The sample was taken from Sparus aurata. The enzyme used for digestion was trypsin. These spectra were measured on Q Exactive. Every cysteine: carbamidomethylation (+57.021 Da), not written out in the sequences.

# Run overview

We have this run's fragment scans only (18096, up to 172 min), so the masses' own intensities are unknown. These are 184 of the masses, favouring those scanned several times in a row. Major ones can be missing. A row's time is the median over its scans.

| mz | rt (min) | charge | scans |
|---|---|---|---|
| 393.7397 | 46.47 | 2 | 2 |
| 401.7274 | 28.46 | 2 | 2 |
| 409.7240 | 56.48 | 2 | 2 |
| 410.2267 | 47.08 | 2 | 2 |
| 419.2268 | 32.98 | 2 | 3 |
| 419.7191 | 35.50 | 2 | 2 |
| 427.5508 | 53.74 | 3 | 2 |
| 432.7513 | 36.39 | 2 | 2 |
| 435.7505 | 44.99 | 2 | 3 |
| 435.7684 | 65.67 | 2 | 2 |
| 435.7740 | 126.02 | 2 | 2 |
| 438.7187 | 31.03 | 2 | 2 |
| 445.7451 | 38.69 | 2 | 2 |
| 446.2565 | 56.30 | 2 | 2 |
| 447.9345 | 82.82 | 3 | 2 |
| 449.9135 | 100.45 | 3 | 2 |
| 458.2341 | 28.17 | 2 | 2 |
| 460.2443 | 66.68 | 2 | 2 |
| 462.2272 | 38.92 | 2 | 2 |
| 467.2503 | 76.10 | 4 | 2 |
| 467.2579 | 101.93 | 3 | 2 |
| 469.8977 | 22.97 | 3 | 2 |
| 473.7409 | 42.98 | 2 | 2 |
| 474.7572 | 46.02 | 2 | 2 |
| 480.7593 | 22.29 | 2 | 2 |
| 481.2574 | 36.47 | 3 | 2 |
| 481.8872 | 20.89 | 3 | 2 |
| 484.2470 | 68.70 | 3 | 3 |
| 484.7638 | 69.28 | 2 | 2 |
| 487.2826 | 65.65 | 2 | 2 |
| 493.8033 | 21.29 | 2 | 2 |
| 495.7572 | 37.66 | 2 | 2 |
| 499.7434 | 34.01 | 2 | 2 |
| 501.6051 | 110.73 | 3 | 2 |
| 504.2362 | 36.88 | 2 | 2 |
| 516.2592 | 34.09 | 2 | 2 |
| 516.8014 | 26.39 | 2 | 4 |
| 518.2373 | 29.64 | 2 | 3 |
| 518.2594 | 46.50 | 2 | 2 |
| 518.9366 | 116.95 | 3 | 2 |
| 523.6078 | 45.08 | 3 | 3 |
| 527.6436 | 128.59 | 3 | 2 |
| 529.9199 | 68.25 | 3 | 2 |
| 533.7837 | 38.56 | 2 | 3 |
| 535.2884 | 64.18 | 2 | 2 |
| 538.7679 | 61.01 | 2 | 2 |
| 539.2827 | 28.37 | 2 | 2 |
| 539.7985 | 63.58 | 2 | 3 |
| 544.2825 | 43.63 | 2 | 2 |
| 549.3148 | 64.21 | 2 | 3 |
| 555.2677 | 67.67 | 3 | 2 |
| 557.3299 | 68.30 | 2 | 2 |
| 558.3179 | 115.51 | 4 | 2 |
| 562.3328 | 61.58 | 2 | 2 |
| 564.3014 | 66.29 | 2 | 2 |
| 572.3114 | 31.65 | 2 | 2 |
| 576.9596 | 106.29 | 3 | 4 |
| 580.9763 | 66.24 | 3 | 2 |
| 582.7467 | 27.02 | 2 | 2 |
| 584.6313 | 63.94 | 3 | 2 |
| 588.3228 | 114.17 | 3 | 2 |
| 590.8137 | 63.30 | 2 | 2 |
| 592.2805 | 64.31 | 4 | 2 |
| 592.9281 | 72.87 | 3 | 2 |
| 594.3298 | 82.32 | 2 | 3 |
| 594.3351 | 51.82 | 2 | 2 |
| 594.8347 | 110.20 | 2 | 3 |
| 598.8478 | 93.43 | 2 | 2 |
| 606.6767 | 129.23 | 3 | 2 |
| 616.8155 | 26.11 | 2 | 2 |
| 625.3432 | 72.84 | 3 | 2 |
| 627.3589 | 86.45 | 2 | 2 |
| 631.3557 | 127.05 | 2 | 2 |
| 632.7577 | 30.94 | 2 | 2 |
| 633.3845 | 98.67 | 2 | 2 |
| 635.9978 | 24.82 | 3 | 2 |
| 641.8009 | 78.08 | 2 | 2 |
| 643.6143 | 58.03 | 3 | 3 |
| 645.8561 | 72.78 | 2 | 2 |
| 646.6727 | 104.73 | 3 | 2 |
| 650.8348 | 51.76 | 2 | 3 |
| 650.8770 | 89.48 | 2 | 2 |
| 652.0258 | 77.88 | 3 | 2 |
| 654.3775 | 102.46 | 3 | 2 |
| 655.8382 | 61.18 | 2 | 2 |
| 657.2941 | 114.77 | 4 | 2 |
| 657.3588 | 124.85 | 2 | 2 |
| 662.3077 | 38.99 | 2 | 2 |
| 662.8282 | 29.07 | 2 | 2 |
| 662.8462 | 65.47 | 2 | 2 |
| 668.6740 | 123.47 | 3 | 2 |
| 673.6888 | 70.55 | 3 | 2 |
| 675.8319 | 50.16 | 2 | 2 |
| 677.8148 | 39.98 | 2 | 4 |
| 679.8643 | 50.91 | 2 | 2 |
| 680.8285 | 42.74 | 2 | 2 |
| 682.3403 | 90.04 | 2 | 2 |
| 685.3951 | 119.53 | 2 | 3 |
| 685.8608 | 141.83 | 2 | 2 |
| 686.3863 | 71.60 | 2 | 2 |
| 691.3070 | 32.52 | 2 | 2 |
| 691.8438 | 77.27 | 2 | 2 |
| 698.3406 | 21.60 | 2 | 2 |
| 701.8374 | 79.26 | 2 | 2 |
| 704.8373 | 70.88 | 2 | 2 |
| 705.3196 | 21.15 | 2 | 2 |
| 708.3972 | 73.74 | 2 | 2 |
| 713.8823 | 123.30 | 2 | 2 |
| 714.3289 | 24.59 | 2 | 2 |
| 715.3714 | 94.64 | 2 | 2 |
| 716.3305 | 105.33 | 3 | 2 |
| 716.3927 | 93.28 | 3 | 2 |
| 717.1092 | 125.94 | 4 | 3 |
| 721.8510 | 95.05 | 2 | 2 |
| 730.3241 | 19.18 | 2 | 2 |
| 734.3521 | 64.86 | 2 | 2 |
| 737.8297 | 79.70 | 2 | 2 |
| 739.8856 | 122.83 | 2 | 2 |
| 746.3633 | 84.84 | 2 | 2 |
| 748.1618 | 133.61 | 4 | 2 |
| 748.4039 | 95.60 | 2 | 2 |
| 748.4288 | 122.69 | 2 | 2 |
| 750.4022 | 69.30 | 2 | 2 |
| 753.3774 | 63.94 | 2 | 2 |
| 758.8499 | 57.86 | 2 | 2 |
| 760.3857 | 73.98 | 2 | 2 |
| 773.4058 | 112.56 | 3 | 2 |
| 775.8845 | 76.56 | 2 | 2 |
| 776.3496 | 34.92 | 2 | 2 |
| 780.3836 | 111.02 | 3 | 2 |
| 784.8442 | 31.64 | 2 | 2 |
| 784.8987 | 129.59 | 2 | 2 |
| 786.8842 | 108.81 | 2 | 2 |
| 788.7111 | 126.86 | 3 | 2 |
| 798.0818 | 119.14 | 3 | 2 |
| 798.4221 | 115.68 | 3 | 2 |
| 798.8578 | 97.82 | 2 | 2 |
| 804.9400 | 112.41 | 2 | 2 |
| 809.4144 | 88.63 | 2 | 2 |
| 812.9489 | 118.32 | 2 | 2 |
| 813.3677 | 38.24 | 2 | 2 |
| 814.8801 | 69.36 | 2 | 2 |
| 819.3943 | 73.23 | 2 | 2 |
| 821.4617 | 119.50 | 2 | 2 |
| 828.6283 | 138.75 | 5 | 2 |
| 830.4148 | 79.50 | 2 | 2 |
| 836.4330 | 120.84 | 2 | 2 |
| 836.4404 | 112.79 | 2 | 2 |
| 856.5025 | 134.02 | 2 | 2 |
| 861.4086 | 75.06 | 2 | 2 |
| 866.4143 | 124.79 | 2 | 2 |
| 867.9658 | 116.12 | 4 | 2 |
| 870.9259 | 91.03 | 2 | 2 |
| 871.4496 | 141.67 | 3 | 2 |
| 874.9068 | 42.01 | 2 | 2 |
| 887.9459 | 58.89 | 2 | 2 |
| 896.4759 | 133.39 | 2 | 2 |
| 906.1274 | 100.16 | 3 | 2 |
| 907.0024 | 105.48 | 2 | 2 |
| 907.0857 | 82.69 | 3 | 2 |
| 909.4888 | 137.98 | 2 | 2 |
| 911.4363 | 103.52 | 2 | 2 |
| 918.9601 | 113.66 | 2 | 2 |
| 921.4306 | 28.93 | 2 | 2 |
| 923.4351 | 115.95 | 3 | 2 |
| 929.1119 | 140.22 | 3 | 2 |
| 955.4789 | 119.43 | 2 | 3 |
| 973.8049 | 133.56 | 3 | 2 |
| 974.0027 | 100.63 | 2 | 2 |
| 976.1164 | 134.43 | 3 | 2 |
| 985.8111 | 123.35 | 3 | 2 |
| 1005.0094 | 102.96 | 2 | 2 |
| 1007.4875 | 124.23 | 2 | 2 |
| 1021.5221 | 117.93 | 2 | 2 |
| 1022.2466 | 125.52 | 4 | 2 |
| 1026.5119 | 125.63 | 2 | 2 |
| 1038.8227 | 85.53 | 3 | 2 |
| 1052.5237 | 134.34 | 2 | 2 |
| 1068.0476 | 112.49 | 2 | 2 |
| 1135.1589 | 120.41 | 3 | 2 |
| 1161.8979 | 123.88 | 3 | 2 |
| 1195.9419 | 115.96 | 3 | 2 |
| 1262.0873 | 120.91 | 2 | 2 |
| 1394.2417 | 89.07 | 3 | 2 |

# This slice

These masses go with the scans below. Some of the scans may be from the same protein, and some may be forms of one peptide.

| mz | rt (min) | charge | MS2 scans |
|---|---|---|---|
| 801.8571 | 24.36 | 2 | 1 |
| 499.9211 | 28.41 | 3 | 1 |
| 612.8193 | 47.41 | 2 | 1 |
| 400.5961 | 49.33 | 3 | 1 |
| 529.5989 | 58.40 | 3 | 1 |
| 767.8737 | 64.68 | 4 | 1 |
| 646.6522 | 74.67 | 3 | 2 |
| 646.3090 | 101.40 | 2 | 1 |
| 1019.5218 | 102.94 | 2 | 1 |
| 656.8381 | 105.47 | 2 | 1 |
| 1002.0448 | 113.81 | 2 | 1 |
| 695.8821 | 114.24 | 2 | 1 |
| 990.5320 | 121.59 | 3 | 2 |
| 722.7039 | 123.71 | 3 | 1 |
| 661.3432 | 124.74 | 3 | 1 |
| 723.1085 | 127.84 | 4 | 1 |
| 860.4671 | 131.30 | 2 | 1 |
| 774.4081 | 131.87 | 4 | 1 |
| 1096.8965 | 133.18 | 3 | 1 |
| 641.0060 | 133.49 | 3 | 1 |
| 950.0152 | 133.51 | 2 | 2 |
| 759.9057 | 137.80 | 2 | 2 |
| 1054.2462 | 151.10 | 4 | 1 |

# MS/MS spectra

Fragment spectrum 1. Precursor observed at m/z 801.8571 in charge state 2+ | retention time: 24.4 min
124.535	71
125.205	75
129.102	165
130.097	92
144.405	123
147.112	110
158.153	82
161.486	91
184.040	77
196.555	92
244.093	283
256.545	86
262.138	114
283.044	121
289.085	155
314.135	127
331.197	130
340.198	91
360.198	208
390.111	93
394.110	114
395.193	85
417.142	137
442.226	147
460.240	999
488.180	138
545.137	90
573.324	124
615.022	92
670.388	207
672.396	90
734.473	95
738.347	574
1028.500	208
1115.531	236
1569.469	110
Top candidate: (+42.01)-MDQASGGEDPNKPSK 0.99
Protein: Diaphanous related formin 2 (DIAPH2, A0A671XBV4)
Interpreted peaks: y1 +K (147.11), y3 +PS (331.20), y6 +PNK (670.39), y10 (1028.50), y11 +S (1115.53), b2 +(+42.01)-MD (289.09), b3 +Q (417.14), b4 +A (488.18), y1-H2O (129.10), int GGE (244.09), int PNK (340.20)

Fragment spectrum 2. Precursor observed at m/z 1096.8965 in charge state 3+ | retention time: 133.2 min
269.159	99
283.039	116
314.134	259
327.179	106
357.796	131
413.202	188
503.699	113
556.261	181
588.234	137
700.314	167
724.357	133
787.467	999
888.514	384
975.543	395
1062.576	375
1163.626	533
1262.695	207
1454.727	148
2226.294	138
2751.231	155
Top candidate: DSLPLTGTQATISDAPTDLEVTSSTPTSITIR 0.60
Protein: Fibronectin (FN1, A0A671XPU4), if the peptide is right
Interpreted peaks: y7 (787.47), y8 +T (888.51), y9 +S (975.54), y10 +S (1062.58), y11 +T (1163.63), y12 +V (1262.70), b4 (413.20), int PTD (314.13), int PTDLE (556.26)

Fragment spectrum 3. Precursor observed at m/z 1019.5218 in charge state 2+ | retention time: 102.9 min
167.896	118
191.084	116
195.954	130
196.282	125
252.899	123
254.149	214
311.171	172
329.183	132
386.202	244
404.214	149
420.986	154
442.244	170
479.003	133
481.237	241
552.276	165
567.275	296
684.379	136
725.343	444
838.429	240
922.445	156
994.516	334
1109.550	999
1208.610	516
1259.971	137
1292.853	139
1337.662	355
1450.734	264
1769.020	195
Top candidate: LASTGGTLEVN(+0.98)GVLSAYEQK 0.90
Protein: Saxitoxin and tetrodotoxin-binding protein 1-like (LOC115577674, A0A671UWA6)
Interpreted peaks: y3 +EQK (404.21), y4 +Y (567.28), y6 +SA (725.34), y7 +L (838.43), y9 +GV (994.52), y10 +N(+0.98) (1109.55), y11 +V (1208.61), y12 +E (1337.66), y13 +L (1450.73), y3-H2O (386.20), b3-H2O (254.15), int GGTL (329.18)

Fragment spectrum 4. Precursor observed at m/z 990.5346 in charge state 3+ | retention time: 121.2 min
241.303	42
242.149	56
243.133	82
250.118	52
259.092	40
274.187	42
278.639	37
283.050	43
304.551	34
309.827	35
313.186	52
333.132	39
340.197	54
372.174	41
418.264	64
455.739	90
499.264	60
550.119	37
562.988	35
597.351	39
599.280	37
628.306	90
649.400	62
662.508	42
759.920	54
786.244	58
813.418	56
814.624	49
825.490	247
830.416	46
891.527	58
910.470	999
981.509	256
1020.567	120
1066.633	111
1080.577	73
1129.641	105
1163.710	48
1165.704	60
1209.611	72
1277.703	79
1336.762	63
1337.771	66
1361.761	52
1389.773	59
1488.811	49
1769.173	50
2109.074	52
Top candidate: AAVAWEPNKPLVIEEIEVAPPQANEVR 0.90
Protein: Alcohol dehydrogenase 1-like (LOC115566408, A0A671WYC0)
Interpreted peaks: y2 +VR (274.19), y7 (813.42), y8 +P (910.47), y8²⁺ (455.74), y9 +A (981.51), y10 +V (1080.58), y11 +E (1209.61), b3 +AAV (242.15), b4 +A (313.19), b5 +W (499.26), b6 +E (628.31), b13 (1389.77), b14²⁺ +E (759.92), int IE (243.13), int EE (259.09), int PNK (340.20), int IEE (372.17), int PNKPLV (649.40)

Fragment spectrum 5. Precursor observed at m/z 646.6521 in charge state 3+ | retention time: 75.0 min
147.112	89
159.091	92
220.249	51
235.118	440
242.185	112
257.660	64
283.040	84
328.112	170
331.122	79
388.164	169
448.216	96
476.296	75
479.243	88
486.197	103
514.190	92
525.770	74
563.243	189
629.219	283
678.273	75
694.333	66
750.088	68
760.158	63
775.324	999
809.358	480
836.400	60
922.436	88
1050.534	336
Top candidate: LKPHLMSQDIPDDWDK 0.99
Protein: Protein disulfide-isomerase (P4HB, A0A671TLY7)
Interpreted peaks: y1 +K (147.11), y3 +WD (448.22), y4 +D (563.24), y5 +D (678.27), y6 +P (775.32), y6²⁺ (388.16), b2 +LK (242.19), b4 +PH (476.30), b9 (1050.53), b9²⁺ (525.77), y5-NH3²⁺ (331.12), int PH (235.12), int PDD (328.11), int PHLM (479.24), int PDDW (514.19), int PDDWD (629.22), int PHLMSQ (694.33), immonium W (159.09)

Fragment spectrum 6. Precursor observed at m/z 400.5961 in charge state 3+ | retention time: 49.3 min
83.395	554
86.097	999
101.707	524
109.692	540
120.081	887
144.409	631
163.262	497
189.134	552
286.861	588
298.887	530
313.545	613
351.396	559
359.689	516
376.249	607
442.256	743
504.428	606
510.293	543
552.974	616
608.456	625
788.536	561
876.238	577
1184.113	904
Top candidate: LVHVPRPLLR 0.60
Protein: Aspartyl aminopeptidase (DNPEP, A0A671YVA6), if the peptide is right
Interpreted peaks: y6²⁺ (376.25), immonium L/I (86.10)

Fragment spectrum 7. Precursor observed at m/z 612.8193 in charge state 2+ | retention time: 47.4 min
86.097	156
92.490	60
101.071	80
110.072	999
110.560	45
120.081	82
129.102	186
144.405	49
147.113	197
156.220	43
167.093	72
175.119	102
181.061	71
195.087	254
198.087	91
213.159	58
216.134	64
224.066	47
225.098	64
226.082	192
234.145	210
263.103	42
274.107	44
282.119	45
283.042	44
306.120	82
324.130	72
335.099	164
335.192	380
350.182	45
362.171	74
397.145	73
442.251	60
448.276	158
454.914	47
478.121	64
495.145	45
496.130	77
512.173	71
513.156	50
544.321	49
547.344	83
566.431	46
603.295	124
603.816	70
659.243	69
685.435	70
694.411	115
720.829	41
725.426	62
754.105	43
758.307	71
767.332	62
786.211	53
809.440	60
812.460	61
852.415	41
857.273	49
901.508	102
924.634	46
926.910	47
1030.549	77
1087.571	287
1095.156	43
Top candidate: HGESELNLIGR 0.80 or HGESELNLLGR 0.15
Protein: 6-phosphofructo-2-kinase/fructose-2, 6-bisphosphatase (Q9YGX7)
Interpreted peaks for the leading candidate: y1 +R (175.12), y6 (685.44), y8 +SE (901.51), y9 +E (1030.55), y10 +G (1087.57), b2 +HG (195.09), b3 +E (324.13), b7 (767.33), y8-H2O²⁺ (442.25), b3-H2O (306.12), a2 (167.09), p-H2O²⁺ (603.82), immonium L/I (86.10), immonium H (110.07)

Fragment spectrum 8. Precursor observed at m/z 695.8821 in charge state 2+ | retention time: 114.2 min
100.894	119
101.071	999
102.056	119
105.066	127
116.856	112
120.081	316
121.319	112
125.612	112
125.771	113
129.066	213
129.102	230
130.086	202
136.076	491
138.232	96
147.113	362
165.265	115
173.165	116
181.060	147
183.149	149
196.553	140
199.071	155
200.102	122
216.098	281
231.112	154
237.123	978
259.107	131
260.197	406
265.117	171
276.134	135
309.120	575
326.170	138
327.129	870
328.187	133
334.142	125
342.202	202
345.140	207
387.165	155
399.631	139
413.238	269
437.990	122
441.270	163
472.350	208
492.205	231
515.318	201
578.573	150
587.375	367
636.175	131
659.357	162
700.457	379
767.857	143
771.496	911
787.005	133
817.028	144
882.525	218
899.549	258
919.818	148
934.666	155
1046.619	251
Top candidate: ESQFQAIDLVIK 0.99
Protein: Aldo-keto reductase family 7, member A3 (aflatoxin aldehyde reductase) (AKR7L, A0A671VY32)
Interpreted peaks: y1 +K (147.11), y2 +I (260.20), y4 +LV (472.35), y5 +D (587.38), y6 +I (700.46), y7 +A (771.50), y8 +Q (899.55), y9 +F (1046.62), b3 +ESQ (345.14), b4 +F (492.21), y1-H2O (129.10), y1-NH3 (130.09), y8-NH3 (882.53), y8-H2O²⁺ (441.27), b2-H2O (199.07), b3-H2O (327.13), a1 (102.06), int DLV (328.19), int IDL (342.20), int AIDL (413.24), immonium Q (101.07), immonium F (120.08)

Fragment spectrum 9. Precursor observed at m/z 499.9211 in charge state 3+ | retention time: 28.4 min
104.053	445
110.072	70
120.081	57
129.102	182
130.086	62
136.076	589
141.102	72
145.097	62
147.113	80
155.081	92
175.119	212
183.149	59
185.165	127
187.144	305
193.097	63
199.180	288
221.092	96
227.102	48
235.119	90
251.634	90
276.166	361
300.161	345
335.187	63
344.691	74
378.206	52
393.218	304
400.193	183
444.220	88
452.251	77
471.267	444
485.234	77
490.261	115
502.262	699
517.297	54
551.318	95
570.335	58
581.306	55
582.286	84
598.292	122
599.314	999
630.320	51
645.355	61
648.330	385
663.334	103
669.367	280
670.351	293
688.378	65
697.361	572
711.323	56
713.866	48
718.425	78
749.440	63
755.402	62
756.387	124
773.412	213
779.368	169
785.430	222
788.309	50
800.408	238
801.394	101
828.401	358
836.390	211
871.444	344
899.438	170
Top candidate: ATDRPGVMAPPETR 0.99
Protein: Alcohol dehydrogenase 1-like (LOC115566408, A0A671WYC0)
Interpreted peaks: y1 +R (175.12), y2 +T (276.17), y4 +PE (502.26), y4²⁺ (251.63), y5 +P (599.31), y5²⁺ (300.16), y6 +A (670.35), y7 +M (801.39), y12²⁺ (663.33), b4 (444.22), b6 +PG (598.29), b7 +V (697.36), b8 +M (828.40), b9 +A (899.44), y4-NH3 (485.23), y5-H2O (581.31), y5-NH3 (582.29), b2-H2O (155.08), a2 (145.10), a7 (669.37), a8 (800.41), a9 (871.44), int PE (227.10), immonium M (104.05)

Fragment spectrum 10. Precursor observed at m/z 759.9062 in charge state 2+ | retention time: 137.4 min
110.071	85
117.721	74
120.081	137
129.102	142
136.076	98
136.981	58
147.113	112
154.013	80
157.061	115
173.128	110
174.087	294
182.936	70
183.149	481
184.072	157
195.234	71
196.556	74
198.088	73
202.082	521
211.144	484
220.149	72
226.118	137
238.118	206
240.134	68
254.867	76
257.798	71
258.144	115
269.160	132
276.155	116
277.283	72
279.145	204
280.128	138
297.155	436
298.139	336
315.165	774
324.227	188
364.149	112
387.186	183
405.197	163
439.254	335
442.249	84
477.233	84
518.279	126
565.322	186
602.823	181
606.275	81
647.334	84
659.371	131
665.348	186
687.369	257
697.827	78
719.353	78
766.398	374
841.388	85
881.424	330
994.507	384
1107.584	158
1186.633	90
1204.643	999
Top candidate: NSLPLLDTFIEEK 0.99
Protein: Zgc:136439 (zgc:136439, A0A671V3I8)
Interpreted peaks: y1 +K (147.11), y2 +E (276.16), y3 +E (405.20), y4 +I (518.28), y5 +F (665.35), y6 +T (766.40), y7 +D (881.42), y8 +L (994.51), y9 +L (1107.58), y10 +P (1204.64), y10²⁺ (602.82), y11²⁺ +L (659.37), b2 +NS (202.08), b3 +L (315.17), y1-H2O (129.10), y2-H2O (258.14), y3-H2O (387.19), y5-H2O (647.33), y10-H2O (1186.63), b2-H2O (184.07), b3-H2O (297.16), b3-NH3 (298.14), a2 (174.09), int LP-CO (183.15), int LP (211.14), int LPL (324.23), int DTF (364.15), int PLLD (439.25), int LDTF (477.23), int PLLDTF (687.37), immonium F (120.08)

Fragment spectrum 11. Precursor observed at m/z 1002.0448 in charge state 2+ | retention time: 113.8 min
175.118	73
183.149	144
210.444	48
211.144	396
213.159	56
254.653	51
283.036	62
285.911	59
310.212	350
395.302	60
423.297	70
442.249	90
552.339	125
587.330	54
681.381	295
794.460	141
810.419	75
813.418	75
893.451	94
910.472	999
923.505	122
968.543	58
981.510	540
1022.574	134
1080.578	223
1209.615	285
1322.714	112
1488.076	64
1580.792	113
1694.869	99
Compared with scan 4, the neutral mass is about 966.51 Da lighter. Shared peaks include scan 4's y7, y8, y9, y10 and y11.
Top candidate: PLVIEEIEVAPPQANEVR 0.99
Protein: Alcohol dehydrogenase 1-like (LOC115566408, A0A671WYC0)
Interpreted peaks: y1 +R (175.12), y7 (813.42), y8 +P (910.47), y9 +A (981.51), y10 +V (1080.58), y11 +E (1209.62), y12 +I (1322.71), y14 +EE (1580.79), b2 +PL (211.14), b3 +V (310.21), b4 +I (423.30), b5 +E (552.34), b6 +E (681.38), b7 +I (794.46), b8 +E (923.51), b9 +V (1022.57), y8-NH3 (893.45), a2 (183.15), a4 (395.30), int LV (213.16)

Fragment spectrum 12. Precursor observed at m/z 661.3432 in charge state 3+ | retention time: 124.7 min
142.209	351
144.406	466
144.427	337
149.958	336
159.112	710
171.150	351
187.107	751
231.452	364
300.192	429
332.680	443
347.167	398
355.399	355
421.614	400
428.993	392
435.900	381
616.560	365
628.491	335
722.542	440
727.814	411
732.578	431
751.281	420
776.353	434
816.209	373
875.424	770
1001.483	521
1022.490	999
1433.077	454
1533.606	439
Top candidate: VSLDVDLWDKFSELSTK 0.60
Protein: Retinoic acid receptor, alpha a (raraa, A0A671VGP8), if the peptide is right
Interpreted peaks: y6²⁺ (332.68), b2 +VS (187.11), b3 +L (300.19), a2 (159.11)

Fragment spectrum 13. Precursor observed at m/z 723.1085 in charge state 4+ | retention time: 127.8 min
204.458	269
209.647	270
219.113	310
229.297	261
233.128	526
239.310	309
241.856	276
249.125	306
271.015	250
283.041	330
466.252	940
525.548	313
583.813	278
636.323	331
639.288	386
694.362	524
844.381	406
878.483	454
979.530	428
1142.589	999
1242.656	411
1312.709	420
Top candidate: WGVNAQPYSGSPANFAVYTAIVEPHGR isolated at M+1 0.60
Protein: Serine hydroxymethyltransferase (SHMT1, A0A671WIA5), if the peptide is right
Interpreted peaks: y4 (466.25), y6 +VE (694.36), y8 +AI (878.48), y9 +T (979.53), y10 +Y (1142.59), y12 +AV (1312.71), b6-NH3 (639.29), int FA (219.11)

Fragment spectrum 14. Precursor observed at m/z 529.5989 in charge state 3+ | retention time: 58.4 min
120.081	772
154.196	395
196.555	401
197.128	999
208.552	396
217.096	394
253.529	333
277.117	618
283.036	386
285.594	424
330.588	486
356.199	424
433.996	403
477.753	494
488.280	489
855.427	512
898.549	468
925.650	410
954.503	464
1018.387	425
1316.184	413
Top candidate: ELNFEVETHNNLK 0.90
Protein: Caspase-6 (CASP6, A0A671WS89)
Interpreted peaks: y4 (488.28), y7 +ETH (855.43), y8 +V (954.50), y8²⁺ (477.75), immonium F (120.08)

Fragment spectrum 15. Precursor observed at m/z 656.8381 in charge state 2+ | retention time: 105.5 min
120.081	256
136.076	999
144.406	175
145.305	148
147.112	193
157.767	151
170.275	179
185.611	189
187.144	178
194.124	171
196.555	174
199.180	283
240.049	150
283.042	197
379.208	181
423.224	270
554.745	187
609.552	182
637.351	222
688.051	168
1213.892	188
Top candidate: unassigned

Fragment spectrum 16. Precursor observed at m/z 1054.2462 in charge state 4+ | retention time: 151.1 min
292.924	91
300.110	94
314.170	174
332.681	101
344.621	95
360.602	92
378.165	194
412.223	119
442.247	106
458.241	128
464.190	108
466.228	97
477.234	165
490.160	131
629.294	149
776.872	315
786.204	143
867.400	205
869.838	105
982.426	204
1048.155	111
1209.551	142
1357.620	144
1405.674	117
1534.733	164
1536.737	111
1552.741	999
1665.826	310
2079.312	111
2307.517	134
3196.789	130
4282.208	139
Top candidate: EALSTYGTDSQMTSLLDQMDVYVLPVFNIDGYDFTHK 0.60
Protein: Carboxypeptidase B (CPB1, A0A671XNG6), if the peptide is right
Interpreted peaks: y7 (867.40), y8 +D (982.43), y10 +NI (1209.55), y13 +PVF (1552.74), y13²⁺ (776.87), y14 +L (1665.83), b3 +EAL (314.17), y13-H2O (1534.73), int DVY (378.17), int PVFN (458.24), int DVYV (477.23), int DQMD (490.16)

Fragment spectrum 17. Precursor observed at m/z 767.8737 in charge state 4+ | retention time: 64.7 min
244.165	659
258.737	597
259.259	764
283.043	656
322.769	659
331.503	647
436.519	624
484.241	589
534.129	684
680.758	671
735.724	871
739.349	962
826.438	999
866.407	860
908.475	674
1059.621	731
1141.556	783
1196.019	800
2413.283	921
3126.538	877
Top candidate: unidentified

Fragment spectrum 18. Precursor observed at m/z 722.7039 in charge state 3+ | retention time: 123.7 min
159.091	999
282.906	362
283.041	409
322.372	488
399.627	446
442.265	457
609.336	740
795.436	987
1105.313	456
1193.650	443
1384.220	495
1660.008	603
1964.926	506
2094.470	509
Top candidate: TNSFTVHWLSPTSVITGYR 0.60
Protein: Fibronectin (FN1, A0A671XPU4), if the peptide is right
Interpreted peaks: y5 (609.34), y7 +SV (795.44), y11 (1193.65), immonium W (159.09)

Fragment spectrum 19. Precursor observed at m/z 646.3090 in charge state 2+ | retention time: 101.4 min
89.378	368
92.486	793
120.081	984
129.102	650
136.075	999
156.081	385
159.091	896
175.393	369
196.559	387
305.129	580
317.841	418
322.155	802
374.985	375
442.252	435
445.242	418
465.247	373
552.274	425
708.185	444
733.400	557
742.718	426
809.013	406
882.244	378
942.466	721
Top candidate: WYYNLSGFNK 0.85
Protein: Cytochrome b-c1 complex subunit 7 (UQCRB, A0A0F6MX25)
Interpreted peaks: y4 (465.25), y5 +S (552.27), y8 +YNL (942.47), y1-H2O (129.10), a2 (322.16), immonium F (120.08), immonium Y (136.08), immonium W (159.09)

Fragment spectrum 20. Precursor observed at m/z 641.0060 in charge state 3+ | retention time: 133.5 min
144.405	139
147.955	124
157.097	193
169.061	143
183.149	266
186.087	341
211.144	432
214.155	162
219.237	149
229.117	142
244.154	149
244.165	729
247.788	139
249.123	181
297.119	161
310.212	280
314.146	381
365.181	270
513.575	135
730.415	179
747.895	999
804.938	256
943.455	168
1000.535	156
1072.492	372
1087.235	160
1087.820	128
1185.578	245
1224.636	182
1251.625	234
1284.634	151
Top candidate: ANQLPLVIEFTEQTAPK + a sodium ion in place of a proton (+21.982 Da) (site open) 0.90
Protein: Protein disulfide-isomerase (P4HB, A0A671TLY7)
Interpreted peaks: y2 +PK (244.17), y8 (943.46), y9 +E (1072.49), y10 +I (1185.58), y11 +V (1284.63), y13²⁺ +PL (747.90), b2 +AN (186.09), b3 +Q (314.15), b2-NH3 (169.06), b3-NH3 (297.12), int LP-CO (183.15), int LP (211.14), int FT (249.12), int PLV (310.21)

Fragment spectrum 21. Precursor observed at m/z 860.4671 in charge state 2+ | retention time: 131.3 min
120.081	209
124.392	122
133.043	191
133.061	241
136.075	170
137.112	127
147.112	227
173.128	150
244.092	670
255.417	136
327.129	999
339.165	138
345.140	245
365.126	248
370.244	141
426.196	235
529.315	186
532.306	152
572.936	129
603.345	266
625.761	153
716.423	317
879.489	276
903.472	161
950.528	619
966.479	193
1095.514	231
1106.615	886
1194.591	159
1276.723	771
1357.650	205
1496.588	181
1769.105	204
Top candidate: DQTVGLGVAYIANSIAK 0.99
Protein: Gelsolin (GSN, A0A671YZN2)
Interpreted peaks: y1 +K (147.11), y5 (532.31), y6 +A (603.35), y7 +I (716.42), y8 +Y (879.49), y9 +A (950.53), y11 +GV (1106.62), y13 +GL (1276.72), b2 +DQ (244.09), b3 +T (345.14), b3-H2O (327.13), b4-H2O (426.20), immonium Y (136.08)
Probable second peptide in the scan: GFCYVEFDDLESLK, 2+, precursor 861.39. Ions: b3 (365.13), y8 (966.48), y9 (1095.51), y10 (1194.59), y11 (1357.65)

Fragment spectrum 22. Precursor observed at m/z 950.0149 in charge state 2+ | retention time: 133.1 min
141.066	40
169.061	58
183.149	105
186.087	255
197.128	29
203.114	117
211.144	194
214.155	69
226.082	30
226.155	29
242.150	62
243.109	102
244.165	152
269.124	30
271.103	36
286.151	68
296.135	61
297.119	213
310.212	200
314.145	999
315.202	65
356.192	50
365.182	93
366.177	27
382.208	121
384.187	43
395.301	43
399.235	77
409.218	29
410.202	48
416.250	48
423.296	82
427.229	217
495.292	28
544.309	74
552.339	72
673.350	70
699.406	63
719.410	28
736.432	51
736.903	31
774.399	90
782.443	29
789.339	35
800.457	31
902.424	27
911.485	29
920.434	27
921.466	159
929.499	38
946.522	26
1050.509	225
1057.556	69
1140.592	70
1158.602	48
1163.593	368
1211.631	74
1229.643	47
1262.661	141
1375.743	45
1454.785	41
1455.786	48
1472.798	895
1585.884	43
Relative to scan 20, the neutral mass is about 21.98 Da lighter. Shared peaks include that scan's b2, b3 and y2. Moved by the same mass, divided by the ion's charge: scan 20's y8 to 921.47, y9 to 1050.51, y10 to 1163.59, y11 to 1262.66, y13²⁺ to 736.90.
Top candidate: ANQLPLVIEFTEQTAPK 0.99
Protein: Protein disulfide-isomerase (P4HB, A0A671TLY7)
Interpreted peaks: y2 +PK (244.17), y3 +A (315.20), y4 +T (416.25), y5 +Q (544.31), y6 +E (673.35), y7 +T (774.40), y8 +F (921.47), y9 +E (1050.51), y10 +I (1163.59), y11 +V (1262.66), y12 +L (1375.74), y13 +P (1472.80), y13²⁺ (736.90), y14 +L (1585.88), b2 +AN (186.09), b3 +Q (314.15), b4 +L (427.23), b7 +PLV (736.43), y2-H2O (226.16), y13-H2O (1454.79), b2-NH3 (169.06), b3-H2O (296.14), b3-NH3 (297.12), b4-H2O (409.22), b4-NH3 (410.20), b7-NH3 (719.41), a3 (286.15), a4 (399.24), int LP-CO (183.15), int LP (211.14), int QL-CO (214.16), int QL (242.15), int NQ (243.11), int PLV (310.21), int NQL (356.19), int LPLV (423.30), int PLVIE (552.34), int PLVIEF (699.41), y13-H2O iso1 (1455.79)

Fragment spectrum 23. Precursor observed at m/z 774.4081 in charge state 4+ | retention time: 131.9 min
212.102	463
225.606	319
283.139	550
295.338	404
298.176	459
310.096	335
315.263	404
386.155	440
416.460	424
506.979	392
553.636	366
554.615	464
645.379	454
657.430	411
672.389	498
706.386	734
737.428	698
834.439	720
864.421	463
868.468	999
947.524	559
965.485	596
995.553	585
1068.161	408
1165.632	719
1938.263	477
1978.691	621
Top candidate: ELRPLQMPISPNAYADITHLQPGTLYR 0.60
Protein: Fibronectin (FN1, A0A671XPU4), if the peptide is right
Interpreted peaks: y6 (706.39), y7 +Q (834.44), y8 +L (947.52), y17²⁺ (965.49), b6 (737.43), b7 +M (868.47), b10 +PIS (1165.63), int PNA (283.14), int PIS (298.18)

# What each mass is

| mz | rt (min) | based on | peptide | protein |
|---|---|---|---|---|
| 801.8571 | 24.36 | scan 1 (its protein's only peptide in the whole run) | (+42.01)-MDQASGGEDPNKPSK | DIAPH2 (rests on one peptide) |
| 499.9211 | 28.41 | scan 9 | ATDRPGVMAPPETR | Alcohol dehydrogenase 1-like (A0A671WYC0) |
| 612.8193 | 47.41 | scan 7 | HGESELNLIGR (I or L uncertain) | 6-phosphofructo-2-kinase/fructose-2, 6-bisphosphatase (Q9YGX7) |
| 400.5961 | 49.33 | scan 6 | LVHVPRPLLR (uncertain) | DNPEP, if the peptide is right |
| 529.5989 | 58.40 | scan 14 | ELNFEVETHNNLK | CASP6 |
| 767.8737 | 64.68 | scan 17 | unassigned | - |
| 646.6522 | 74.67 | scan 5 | LKPHLMSQDIPDDWDK | P4HB |
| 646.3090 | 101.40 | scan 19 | WYYNLSGFNK | UQCRB |
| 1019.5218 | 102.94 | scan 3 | LASTGGTLEVN(+0.98)GVLSAYEQK | Saxitoxin and tetrodotoxin-binding protein 1-like (A0A671UWA6) |
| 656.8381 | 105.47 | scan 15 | unassigned | - |
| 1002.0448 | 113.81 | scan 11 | PLVIEEIEVAPPQANEVR | Alcohol dehydrogenase 1-like (A0A671WYC0) |
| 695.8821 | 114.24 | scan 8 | ESQFQAIDLVIK | AKR7L |
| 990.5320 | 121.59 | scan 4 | AAVAWEPNKPLVIEEIEVAPPQANEVR | Alcohol dehydrogenase 1-like (A0A671WYC0) |
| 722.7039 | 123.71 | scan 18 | TNSFTVHWLSPTSVITGYR (uncertain) | FN1, if the peptide is right |
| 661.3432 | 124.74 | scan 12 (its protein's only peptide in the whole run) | VSLDVDLWDKFSELSTK (uncertain) | raraa, if the peptide is right (rests on one peptide) |
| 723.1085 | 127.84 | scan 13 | WGVNAQPYSGSPANFAVYTAIVEPHGR isolated at M+1 (uncertain) | SHMT1, if the peptide is right |
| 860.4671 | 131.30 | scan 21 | DQTVGLGVAYIANSIAK | GSN |
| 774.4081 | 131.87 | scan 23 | ELRPLQMPISPNAYADITHLQPGTLYR (uncertain) | FN1, if the peptide is right |
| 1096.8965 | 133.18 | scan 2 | DSLPLTGTQATISDAPTDLEVTSSTPTSITIR (uncertain) | FN1, if the peptide is right |
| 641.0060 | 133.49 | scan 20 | ANQLPLVIEFTEQTAPK plus a sodium ion in place of a proton (+21.982 Da), site not determined | P4HB |
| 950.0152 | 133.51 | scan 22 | ANQLPLVIEFTEQTAPK | P4HB |
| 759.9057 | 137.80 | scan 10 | NSLPLLDTFIEEK | Zgc:136439 (A0A671V3I8) |
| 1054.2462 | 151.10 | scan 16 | EALSTYGTDSQMTSLLDQMDVYVLPVFNIDGYDFTHK (uncertain) | CPB1, if the peptide is right |

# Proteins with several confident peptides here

- Scans 4, 9 and 11: 3 peptides of Alcohol dehydrogenase 1-like (LOC115566408, A0A671WYC0). These scans cover residues 42-68 and 149-162 of its 409 residues.
- Scans 5, 20 and 22: 2 peptides of Protein disulfide-isomerase (P4HB, A0A671TLY7). These scans cover residues 229-245 and 349-364 of its 513 residues.